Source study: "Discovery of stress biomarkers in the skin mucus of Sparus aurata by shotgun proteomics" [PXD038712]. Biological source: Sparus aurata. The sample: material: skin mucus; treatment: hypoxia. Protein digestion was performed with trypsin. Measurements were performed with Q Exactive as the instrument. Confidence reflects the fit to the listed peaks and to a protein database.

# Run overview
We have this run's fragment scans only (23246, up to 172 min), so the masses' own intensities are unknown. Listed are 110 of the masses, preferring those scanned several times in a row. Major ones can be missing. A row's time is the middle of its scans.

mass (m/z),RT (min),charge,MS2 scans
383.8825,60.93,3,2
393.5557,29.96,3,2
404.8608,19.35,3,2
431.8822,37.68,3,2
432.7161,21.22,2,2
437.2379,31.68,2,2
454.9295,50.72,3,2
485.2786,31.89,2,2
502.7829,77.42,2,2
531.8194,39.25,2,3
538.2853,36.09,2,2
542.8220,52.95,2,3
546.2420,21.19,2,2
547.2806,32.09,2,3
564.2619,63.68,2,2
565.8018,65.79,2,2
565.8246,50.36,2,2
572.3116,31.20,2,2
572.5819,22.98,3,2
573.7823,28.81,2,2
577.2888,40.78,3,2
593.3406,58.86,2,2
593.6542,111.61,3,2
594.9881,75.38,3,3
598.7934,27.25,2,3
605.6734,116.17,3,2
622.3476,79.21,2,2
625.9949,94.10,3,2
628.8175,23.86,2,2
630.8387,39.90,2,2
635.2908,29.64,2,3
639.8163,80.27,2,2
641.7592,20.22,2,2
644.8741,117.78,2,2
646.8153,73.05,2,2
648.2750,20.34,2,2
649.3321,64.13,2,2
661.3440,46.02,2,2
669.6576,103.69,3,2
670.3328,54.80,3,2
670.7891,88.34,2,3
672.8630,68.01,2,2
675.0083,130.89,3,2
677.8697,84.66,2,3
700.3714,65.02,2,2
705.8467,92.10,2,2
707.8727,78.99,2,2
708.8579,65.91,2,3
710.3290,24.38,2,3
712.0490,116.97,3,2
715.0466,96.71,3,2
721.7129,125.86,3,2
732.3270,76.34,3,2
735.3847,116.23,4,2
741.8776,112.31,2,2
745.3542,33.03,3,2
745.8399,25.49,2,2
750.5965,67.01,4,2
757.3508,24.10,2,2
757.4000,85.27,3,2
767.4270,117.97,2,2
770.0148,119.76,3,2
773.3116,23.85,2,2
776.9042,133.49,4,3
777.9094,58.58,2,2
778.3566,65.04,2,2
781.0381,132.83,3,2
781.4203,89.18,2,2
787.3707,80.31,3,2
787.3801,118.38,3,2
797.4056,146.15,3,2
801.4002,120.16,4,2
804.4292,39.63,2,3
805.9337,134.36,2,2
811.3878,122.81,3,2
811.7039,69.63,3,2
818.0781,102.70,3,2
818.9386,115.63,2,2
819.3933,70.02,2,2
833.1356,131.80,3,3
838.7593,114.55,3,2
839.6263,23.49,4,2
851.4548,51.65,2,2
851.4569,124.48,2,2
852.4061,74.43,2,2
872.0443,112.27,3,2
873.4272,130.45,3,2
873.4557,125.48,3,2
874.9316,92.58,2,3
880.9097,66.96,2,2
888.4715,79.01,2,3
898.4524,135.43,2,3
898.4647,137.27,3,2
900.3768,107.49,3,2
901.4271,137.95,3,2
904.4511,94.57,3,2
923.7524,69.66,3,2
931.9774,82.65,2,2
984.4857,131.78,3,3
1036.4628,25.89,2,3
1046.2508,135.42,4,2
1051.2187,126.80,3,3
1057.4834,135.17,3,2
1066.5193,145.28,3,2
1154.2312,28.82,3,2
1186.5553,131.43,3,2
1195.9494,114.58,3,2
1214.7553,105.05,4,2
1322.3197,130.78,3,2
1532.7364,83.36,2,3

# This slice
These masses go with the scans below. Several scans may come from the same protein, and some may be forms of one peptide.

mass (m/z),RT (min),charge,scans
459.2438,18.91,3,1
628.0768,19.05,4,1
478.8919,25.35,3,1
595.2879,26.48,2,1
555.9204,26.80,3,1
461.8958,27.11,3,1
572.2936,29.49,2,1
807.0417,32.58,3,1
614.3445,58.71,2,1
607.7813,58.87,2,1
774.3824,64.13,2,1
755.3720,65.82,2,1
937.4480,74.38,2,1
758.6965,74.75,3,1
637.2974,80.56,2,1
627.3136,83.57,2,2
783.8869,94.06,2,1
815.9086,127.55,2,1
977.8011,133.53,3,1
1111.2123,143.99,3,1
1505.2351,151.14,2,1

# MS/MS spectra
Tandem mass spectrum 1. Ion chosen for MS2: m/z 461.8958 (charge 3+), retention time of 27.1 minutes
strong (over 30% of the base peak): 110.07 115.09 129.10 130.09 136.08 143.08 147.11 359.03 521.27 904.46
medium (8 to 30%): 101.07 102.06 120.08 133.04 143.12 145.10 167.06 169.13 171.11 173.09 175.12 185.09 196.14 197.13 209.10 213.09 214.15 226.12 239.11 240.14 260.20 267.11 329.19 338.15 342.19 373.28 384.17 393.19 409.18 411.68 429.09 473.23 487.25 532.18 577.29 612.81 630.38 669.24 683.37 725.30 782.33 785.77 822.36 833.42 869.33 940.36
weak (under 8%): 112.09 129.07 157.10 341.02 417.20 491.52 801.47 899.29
Rank 1: AAAEHASEEDILK, 99%
Peak annotations:
* 147.11 = y1
* 260.20 = y2
* 373.28 = y3
* 833.42 = y7
* 904.46 = y8
* 521.27 = y9++
* 143.08 = b2
* 384.17 = b8++
* 129.10 = y1-H2O
* 130.09 = y1-NH3
* 115.09 = a2
* 338.15 = internal AEH
* 409.18 = internal AAEH
* 102.06 = immonium E
* 110.07 = immonium H

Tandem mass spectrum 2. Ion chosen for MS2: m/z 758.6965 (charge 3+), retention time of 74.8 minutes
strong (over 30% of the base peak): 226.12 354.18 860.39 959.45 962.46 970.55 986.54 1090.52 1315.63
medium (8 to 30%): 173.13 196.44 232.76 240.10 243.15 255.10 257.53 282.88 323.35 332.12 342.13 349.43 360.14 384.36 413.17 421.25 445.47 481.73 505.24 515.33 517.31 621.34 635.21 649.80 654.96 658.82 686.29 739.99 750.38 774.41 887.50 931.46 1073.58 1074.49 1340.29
Rank 1: HTGFSSSVGVPQQPDEAEFVR, 90%
Peak annotations:
* 421.25 = y3
* 621.34 = y5
* 750.38 = y6
* 962.46 = y8
* 481.73 = y8++
* 1090.52 = y9
* 1315.63 = y11
* 860.39 = b9
* 959.45 = b10
* 649.80 = y11-NH3++
* 686.29 = b7-H2O
* 931.46 = a10
* 226.12 = internal PQ
* 342.13 = internal PDE
* 354.18 = internal PQQ
* 413.17 = internal PDEA

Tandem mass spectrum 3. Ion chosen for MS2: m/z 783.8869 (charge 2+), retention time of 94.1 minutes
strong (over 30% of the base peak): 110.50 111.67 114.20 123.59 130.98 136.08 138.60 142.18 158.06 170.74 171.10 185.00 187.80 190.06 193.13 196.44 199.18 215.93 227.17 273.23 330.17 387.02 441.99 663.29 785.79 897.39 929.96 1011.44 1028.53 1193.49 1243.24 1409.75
Rank 1: LISELNFSPC[Carbamidomethyl]QMK, 90%
Peak annotations:
* 663.29 = y5
* 897.39 = y7
* 1011.44 = y8
* 227.17 = b2
* 199.18 = a2

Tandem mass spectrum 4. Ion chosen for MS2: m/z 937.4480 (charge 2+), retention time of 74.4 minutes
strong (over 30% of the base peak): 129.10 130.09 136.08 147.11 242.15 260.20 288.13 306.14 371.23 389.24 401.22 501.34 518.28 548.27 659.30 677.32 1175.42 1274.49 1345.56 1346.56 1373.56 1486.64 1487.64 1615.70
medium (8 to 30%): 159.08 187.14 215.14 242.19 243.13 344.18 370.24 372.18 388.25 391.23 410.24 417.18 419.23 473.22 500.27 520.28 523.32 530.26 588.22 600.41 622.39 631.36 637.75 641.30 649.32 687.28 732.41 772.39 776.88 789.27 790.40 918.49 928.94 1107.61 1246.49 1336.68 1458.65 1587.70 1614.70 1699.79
Rank 1: ASYDTNDSGGNAVVLQLK with a sodium ion in place of a proton (+21.982 Da); the site is not settled, 90%
Peak annotations:
* 147.11 = y1
* 260.20 = y2
* 388.25 = y3
* 501.34 = y4
* 600.41 = y5
* 1336.68 = y13
* 776.88 = y15++
* 159.08 = b2
* 789.27 = b7
* 1175.42 = b12
* 1274.49 = b13
* 1373.56 = b14
* 1486.64 = b15
* 1614.70 = b16
* 129.10 = y1-H2O
* 130.09 = y1-NH3
* 242.19 = y2-H2O
* 370.24 = y3-H2O
* 371.23 = y3-NH3
* 1246.49 = a13
* 1345.56 = a14
* 1458.65 = a15
* 928.94 = parent-NH3++
* 136.08 = immonium Y
* 1346.56 = a14 isotope
* 1487.64 = b15 isotope
* 1615.70 = b16 isotope

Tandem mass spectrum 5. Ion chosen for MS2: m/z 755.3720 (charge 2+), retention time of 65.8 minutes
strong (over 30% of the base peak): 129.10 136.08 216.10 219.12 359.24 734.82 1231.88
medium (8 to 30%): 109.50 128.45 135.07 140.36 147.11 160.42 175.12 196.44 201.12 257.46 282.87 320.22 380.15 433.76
Rank 1: not identified

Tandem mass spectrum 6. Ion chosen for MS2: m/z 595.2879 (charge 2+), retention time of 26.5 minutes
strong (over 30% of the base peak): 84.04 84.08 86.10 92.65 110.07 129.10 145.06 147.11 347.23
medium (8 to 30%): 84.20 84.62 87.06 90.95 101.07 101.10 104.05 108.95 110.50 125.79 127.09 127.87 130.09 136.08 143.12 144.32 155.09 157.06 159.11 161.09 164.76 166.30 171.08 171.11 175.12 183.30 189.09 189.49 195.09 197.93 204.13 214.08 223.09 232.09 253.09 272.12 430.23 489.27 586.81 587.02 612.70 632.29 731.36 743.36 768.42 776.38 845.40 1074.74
Rank 1: SSGLNVDSPEGK, 99%
Peak annotations:
* 147.11 = y1
* 204.13 = y2
* 430.23 = y4
* 632.29 = y6
* 731.36 = y7
* 845.40 = y8
* 232.09 = b3
* 129.10 = y1-H2O
* 130.09 = y1-NH3
* 157.06 = b2-H2O
* 214.08 = b3-H2O
* 84.04 = immonium E-H2O
* 84.08 = immonium K-NH3
* 86.10 = immonium L/I
* 87.06 = immonium N

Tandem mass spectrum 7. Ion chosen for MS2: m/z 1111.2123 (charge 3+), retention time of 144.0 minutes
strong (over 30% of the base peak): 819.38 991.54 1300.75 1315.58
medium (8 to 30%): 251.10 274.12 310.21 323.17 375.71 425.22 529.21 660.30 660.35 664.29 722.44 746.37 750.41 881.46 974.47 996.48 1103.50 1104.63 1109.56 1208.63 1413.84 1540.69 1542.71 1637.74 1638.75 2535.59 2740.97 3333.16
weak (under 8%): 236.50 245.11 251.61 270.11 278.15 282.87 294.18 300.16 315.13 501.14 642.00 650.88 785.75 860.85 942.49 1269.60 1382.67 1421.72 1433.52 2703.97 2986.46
Rank 1: LC[Carbamidomethyl]PPVSGQALMDLVVNPPQPDEPSYTTFMK, 90%
Peak annotations:
* 278.15 = y2
* 425.22 = y3
* 974.47 = y8
* 1103.50 = y9
* 1315.58 = y11
* 1540.69 = y13
* 1637.74 = y14
* 819.38 = y14++
* 274.12 = b2
* 1269.60 = b12
* 1382.67 = b13
* 294.18 = internal PPV
* 323.17 = internal PPQ
* 664.29 = internal PPQPDE
* 1638.75 = y14 isotope

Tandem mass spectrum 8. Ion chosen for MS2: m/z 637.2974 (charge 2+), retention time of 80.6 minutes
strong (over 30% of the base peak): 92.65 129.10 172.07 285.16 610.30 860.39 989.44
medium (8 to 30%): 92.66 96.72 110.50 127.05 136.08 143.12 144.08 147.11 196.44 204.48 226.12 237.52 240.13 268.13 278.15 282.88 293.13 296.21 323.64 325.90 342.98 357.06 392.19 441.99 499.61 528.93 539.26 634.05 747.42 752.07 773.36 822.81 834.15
Rank 1: NGLESYAFNMK, 99%
Peak annotations:
* 147.11 = y1
* 278.15 = y2
* 392.19 = y3
* 539.26 = y4
* 610.30 = y5
* 773.36 = y6
* 860.39 = y7
* 989.44 = y8
* 172.07 = b2
* 285.16 = b3
* 129.10 = y1-H2O
* 268.13 = b3-NH3
* 144.08 = a2
* 136.08 = immonium Y

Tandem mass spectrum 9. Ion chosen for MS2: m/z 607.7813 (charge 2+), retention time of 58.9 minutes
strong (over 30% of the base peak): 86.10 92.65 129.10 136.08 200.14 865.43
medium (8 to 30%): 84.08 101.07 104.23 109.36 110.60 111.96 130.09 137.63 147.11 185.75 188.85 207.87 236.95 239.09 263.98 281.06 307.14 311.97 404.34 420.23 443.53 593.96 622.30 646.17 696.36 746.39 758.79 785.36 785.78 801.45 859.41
Rank 1: EGYSGVAMLC[Carbamidomethyl]K, 99%
Peak annotations:
* 147.11 = y1
* 307.14 = y2
* 420.23 = y3
* 622.30 = y5
* 865.43 = y8
* 129.10 = y1-H2O
* 130.09 = y1-NH3
* 84.08 = immonium K-NH3
* 86.10 = immonium L/I
* 136.08 = immonium Y

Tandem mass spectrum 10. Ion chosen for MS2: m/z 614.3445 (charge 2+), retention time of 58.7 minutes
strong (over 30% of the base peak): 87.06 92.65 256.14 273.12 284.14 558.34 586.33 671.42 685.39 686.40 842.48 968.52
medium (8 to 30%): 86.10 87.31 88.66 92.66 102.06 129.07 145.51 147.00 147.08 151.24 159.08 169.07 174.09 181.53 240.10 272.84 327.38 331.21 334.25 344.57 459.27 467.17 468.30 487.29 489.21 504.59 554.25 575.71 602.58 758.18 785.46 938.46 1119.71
Rank 1: TGNLGNIVQVGR, 99%
Peak annotations:
* 331.21 = y3
* 459.27 = y4
* 558.34 = y5
* 671.42 = y6
* 785.46 = y7
* 842.48 = y8
* 159.08 = b2
* 273.12 = b3
* 86.10 = immonium L/I
* 87.06 = immonium N

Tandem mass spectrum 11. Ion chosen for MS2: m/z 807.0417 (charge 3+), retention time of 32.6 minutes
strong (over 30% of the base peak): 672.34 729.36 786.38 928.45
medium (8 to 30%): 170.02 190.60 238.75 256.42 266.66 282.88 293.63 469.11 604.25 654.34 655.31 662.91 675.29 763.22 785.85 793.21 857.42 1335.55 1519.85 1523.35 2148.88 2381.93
Rank 1: ETSSTETSQGQAAAAAAAGGPSGQQR, 60%
Peak annotations:
* 672.34 = y6
* 729.36 = y7
* 786.38 = y8
* 857.42 = y9
* 928.45 = y10
* 655.31 = y6-NH3

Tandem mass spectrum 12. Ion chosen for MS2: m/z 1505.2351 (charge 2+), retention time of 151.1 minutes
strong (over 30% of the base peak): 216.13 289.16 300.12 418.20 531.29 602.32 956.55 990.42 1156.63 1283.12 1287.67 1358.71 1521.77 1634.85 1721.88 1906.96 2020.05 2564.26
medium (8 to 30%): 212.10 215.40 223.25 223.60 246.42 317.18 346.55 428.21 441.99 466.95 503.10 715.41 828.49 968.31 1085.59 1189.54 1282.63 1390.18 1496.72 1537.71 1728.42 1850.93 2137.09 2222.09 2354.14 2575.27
Rank 1: [Acetyl]-STSKPNMSDLGQSLYAMAEQLIALENR, 99%
Peak annotations:
* 289.16 = y2
* 418.20 = y3
* 531.29 = y4
* 602.32 = y5
* 715.41 = y6
* 828.49 = y7
* 956.55 = y8
* 1085.59 = y9
* 1156.63 = y10
* 1287.67 = y11
* 1358.71 = y12
* 1521.77 = y13
* 1634.85 = y14
* 1721.88 = y15
* 1906.96 = y17
* 2020.05 = y18
* 2222.09 = y20
* 2564.26 = y23
* 1282.63 = y23++
* 1390.18 = y25++
* 990.42 = b9
* 300.12 = b3-H2O
* 428.21 = b4-H2O
* 2575.27 = b24-NH3
* 1496.72 = parent-NH3++
* 212.10 = internal PN
* 216.13 = internal SK
* 317.18 = internal TSK
* 1283.12 = y23++ isotope

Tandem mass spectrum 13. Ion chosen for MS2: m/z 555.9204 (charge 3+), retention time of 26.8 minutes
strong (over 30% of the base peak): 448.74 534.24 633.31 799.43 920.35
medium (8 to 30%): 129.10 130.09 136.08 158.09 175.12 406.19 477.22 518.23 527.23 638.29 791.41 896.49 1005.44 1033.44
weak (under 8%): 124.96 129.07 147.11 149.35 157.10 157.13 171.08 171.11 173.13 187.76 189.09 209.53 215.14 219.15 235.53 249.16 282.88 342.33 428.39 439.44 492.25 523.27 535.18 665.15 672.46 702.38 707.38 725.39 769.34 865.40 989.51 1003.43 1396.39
Rank 1: TRDC[Carbamidomethyl]NTDGLVGAAC[Carbamidomethyl]R, 90%
Peak annotations:
* 175.12 = y1
* 406.19 = y3
* 477.22 = y4
* 534.24 = y5
* 633.31 = y6
* 920.35 = b8
* 1033.44 = b9
* 158.09 = y1-NH3
* 638.29 = y12-H2O++
* 1005.44 = a9

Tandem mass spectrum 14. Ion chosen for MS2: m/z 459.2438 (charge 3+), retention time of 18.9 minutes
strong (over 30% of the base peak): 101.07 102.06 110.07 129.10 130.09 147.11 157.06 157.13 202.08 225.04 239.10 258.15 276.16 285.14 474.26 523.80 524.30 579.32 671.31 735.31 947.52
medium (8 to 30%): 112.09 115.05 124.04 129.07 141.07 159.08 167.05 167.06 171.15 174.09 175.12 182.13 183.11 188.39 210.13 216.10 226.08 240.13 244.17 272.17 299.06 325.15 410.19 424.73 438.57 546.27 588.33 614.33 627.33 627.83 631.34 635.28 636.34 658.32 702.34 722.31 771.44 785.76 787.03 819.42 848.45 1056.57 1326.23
Rank 1: NSQVVVRTSEEK, 99%
Peak annotations:
* 147.11 = y1
* 276.16 = y2
* 848.45 = y7
* 424.73 = y7++
* 947.52 = y8
* 474.26 = y8++
* 523.80 = y9++
* 631.34 = y11++
* 202.08 = b2
* 129.10 = y1-H2O
* 130.09 = y1-NH3
* 258.15 = y2-H2O
* 579.32 = y10-NH3++
* 174.09 = a2
* 101.07 = immonium Q
* 102.06 = immonium E
* 112.09 = immonium R-NH3

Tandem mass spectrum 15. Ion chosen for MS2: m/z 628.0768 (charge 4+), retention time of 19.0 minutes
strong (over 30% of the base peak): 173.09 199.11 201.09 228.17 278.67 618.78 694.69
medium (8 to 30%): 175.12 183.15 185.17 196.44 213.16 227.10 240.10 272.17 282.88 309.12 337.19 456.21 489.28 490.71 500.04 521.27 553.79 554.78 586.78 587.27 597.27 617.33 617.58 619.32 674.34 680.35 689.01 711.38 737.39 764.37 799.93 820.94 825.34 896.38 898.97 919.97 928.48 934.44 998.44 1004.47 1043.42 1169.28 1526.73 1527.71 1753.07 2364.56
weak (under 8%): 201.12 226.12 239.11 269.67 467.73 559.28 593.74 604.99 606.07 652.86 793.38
Rank 1: AEVKPESQTTTQRPQR[Deamidated]DQRPR, 75%; alternatively AEVKPESQTTTQRPQRDQR[Deamidated]PR, 5%
Peak annotations for the leading candidate:
* 175.12 = y1
* 272.17 = y2
* 278.67 = y4++
* 820.94 = y13++
* 928.48 = y15++
* 619.32 = y15+++
* 737.39 = y18+++
* 201.09 = b2
* 919.97 = b16++
* 694.69 = b18+++
* 711.38 = y11-NH3++
* 173.09 = a2

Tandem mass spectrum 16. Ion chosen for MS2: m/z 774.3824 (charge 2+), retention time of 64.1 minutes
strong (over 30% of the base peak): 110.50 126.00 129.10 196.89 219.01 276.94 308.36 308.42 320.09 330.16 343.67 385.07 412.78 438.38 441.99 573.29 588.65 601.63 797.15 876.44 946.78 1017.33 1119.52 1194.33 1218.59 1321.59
Rank 1: TDLVNEEELTQTR, 90%
Peak annotations:
* 876.44 = y7
* 1119.52 = y9
* 1218.59 = y10
* 330.16 = b3

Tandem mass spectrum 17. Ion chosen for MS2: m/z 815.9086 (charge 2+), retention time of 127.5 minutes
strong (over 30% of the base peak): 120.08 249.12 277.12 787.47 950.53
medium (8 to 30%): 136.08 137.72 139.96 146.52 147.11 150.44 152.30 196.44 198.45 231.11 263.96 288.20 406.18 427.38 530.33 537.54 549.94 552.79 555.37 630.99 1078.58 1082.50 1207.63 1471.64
Rank 1: EFFEQYGTVLELR, 99%
Peak annotations:
* 288.20 = y2
* 530.33 = y4
* 787.47 = y7
* 950.53 = y8
* 1078.58 = y9
* 1207.63 = y10
* 277.12 = b2
* 406.18 = b3-H2O
* 249.12 = a2
* 120.08 = immonium F
* 136.08 = immonium Y

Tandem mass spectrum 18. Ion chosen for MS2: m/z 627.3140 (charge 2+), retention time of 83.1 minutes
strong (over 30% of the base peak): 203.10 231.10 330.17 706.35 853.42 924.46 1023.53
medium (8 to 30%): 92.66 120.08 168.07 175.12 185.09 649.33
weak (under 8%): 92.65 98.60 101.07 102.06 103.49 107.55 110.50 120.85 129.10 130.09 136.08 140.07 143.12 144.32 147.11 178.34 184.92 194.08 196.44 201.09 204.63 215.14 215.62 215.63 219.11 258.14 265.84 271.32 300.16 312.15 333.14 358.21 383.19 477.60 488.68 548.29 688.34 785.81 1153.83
Rank 1: TEVAFGTMLER, 99%
Peak annotations:
* 175.12 = y1
* 548.29 = y4
* 649.33 = y5
* 853.42 = y7
* 924.46 = y8
* 1023.53 = y9
* 231.10 = b2
* 330.17 = b3
* 312.15 = b3-H2O
* 383.19 = b4-H2O
* 203.10 = a2
* 219.11 = internal AF
* 300.16 = internal EVA
* 102.06 = immonium E
* 120.08 = immonium F

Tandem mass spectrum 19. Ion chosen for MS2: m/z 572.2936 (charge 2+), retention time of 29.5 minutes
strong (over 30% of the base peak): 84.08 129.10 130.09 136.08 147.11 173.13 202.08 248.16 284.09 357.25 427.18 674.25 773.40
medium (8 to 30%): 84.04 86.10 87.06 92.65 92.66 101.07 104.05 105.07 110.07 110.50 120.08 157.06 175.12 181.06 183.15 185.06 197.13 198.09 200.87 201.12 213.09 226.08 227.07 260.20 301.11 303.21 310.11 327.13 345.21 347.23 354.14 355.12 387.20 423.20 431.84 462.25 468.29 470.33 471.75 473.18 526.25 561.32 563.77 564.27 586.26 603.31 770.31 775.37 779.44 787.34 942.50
Rank 1: SNYGHDIPLK, 99%
Peak annotations:
* 147.11 = y1
* 260.20 = y2
* 357.25 = y3
* 470.33 = y4
* 779.44 = y7
* 942.50 = y8
* 471.75 = y8++
* 202.08 = b2
* 674.25 = b6
* 787.34 = b7
* 129.10 = y1-H2O
* 130.09 = y1-NH3
* 185.06 = b2-NH3
* 770.31 = b7-NH3
* 310.11 = internal GHD
* 423.20 = internal GHDI
* 473.18 = internal YGHD
* 84.08 = immonium K-NH3
* 86.10 = immonium L/I
* 87.06 = immonium N
* 110.07 = immonium H
* 136.08 = immonium Y
Probable co-eluting peptide: QDGAPDVDVTK [z=2] - y2 248.16, b3 301.11, y3 347.23, y4 462.25, y5 561.32, y7 773.40

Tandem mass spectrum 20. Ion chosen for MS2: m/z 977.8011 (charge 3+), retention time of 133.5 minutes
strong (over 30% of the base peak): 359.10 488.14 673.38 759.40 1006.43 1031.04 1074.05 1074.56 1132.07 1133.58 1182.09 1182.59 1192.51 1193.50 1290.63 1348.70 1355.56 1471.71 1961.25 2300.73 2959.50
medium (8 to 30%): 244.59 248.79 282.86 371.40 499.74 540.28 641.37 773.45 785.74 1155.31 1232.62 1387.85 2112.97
Rank 1: TSYDTTDSGGN[Deamidated]AVVLQLEERDEVYLR, 35%; alternatively TSYDTTDSGGNAVVLQ[Deamidated]LEERDEVYLR, 10%
Peak annotations for the leading candidate:
* 540.28 = y8++
* 1031.04 = y18++
* 1074.56 = y19++
* 1132.07 = y20++
* 1182.59 = y21++
* 1290.63 = y23++

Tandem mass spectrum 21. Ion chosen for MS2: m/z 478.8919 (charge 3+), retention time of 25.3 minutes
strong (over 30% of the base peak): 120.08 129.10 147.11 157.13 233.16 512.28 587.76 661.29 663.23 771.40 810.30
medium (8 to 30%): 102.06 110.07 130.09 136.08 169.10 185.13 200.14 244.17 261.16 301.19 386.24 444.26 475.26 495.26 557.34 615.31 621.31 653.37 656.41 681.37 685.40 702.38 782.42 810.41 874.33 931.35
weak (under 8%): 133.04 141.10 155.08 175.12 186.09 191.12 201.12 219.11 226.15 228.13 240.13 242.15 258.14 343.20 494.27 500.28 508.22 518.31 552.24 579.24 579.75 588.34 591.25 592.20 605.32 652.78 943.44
Rank 1: LFAC[Carbamidomethyl]C[Carbamidomethyl]RDPNGPK, 99%
Peak annotations:
* 147.11 = y1
* 244.17 = y2
* 301.19 = y3
* 512.28 = y5
* 943.44 = y8
* 552.24 = y9++
* 587.76 = y10++
* 661.29 = y11++
* 261.16 = b2
* 129.10 = y1-H2O
* 130.09 = y1-NH3
* 226.15 = y2-H2O
* 495.26 = y5-NH3
* 579.24 = y10-NH3++
* 652.78 = y11-NH3++
* 233.16 = a2
* 155.08 = internal GP
* 191.12 = internal FA-CO
* 219.11 = internal FA
* 592.20 = internal C[Carbamidomethyl]C[Carbamidomethyl]RD
* 120.08 = immonium F
* 133.04 = immonium C(cam)
* 579.75 = y10-NH3++ isotope

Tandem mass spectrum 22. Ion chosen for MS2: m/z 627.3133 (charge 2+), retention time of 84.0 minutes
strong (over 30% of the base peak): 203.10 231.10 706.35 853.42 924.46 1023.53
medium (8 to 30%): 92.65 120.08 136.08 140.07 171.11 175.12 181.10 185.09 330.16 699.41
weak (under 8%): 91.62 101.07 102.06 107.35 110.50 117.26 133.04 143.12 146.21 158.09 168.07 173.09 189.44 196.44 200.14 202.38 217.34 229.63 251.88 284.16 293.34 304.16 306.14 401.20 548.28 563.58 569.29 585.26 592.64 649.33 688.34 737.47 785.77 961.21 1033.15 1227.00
The same precursor as scan 18. Recurring here: scan 18's b2, b3, y1, y4, y5, y7, y8 and y9.
Rank 1: TEVAFGTMLER, 99%
Peak annotations:
* 175.12 = y1
* 304.16 = y2
* 548.28 = y4
* 649.33 = y5
* 853.42 = y7
* 924.46 = y8
* 1023.53 = y9
* 231.10 = b2
* 330.16 = b3
* 401.20 = b4
* 158.09 = y1-NH3
* 688.34 = y6-H2O
* 203.10 = a2
* 143.12 = internal VA-CO
* 171.11 = internal VA
* 306.14 = internal FGT
* 102.06 = immonium E
* 120.08 = immonium F

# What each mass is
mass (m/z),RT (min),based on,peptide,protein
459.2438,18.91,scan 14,NSQVVVRTSEEK,Complement C1q-like protein 4 (A0A671VTN4)
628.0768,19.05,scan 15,AEVKPESQTTTQRPQR[Deamidated]DQRPR (site uncertain),G3BP1
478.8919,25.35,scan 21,LFAC[Carbamidomethyl]C[Carbamidomethyl]RDPNGPK,C-factor-like (A0A671YXM1)
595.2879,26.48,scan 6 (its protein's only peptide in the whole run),SSGLNVDSPEGK,rab11fip1a (rests on one peptide)
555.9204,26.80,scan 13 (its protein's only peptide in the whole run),TRDC[Carbamidomethyl]NTDGLVGAAC[Carbamidomethyl]R,Complement component C9 (A0A671XHX8) (rests on one peptide)
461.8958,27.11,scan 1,AAAEHASEEDILK,LRBA
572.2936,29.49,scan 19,SNYGHDIPLK,PSMA3
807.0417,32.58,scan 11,ETSSTETSQGQAAAAAAAGGPSGQQR (uncertain),"a variant or close relative of LRBA, if the peptide is right"
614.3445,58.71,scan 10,TGNLGNIVQVGR,RPL22L1
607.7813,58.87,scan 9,EGYSGVAMLC[Carbamidomethyl]K,APEX1
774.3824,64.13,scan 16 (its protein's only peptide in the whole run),TDLVNEEELTQTR,ZNG1F (rests on one peptide)
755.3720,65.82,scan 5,unknown,-
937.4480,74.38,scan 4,"ASYDTNDSGGNAVVLQLK, carrying a sodium ion in place of a proton (+21.982 Da) at an undetermined site",Complement C1q-like protein 4 (A0A671VTN4)
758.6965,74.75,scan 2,HTGFSSSVGVPQQPDEAEFVR,CRK
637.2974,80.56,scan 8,NGLESYAFNMK,HSPA8
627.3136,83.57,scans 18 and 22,TEVAFGTMLER,Complement C1q-like protein 4 (A0A671VTN4)
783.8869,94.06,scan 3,LISELNFSPC[Carbamidomethyl]QMK,PITRM1
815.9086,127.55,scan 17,EFFEQYGTVLELR,G3BP1
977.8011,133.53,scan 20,TSYDTTDSGGN[Deamidated]AVVLQLEERDEVYLR (only a guess),"a variant or close relative of Complement C1q-like protein 4 (A0A671VTN4), if the peptide is right"
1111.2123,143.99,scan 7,LC[Carbamidomethyl]PPVSGQALMDLVVNPPQPDEPSYTTFMK,GPT
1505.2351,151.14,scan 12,[Acetyl]-STSKPNMSDLGQSLYAMAEQLIALENR,Complement C1q-like protein 4 (A0A671VTN4)

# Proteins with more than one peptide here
- Scans 4, 12, 14, 18 and 22: 4 peptides of Complement C1q-like protein 4 (LOC115589657, A0A671VTN4). These scans cover residues 2-28, 37-47 and 108-137 of its 175 residues. Scan 20 may belong here too.
- Scans 15 and 17: 2 peptides of GTPase activating protein (SH3 domain) binding protein 1 (G3BP1, A0A671US19). These scans cover residues 300-320 and 375-387 of its 497 residues.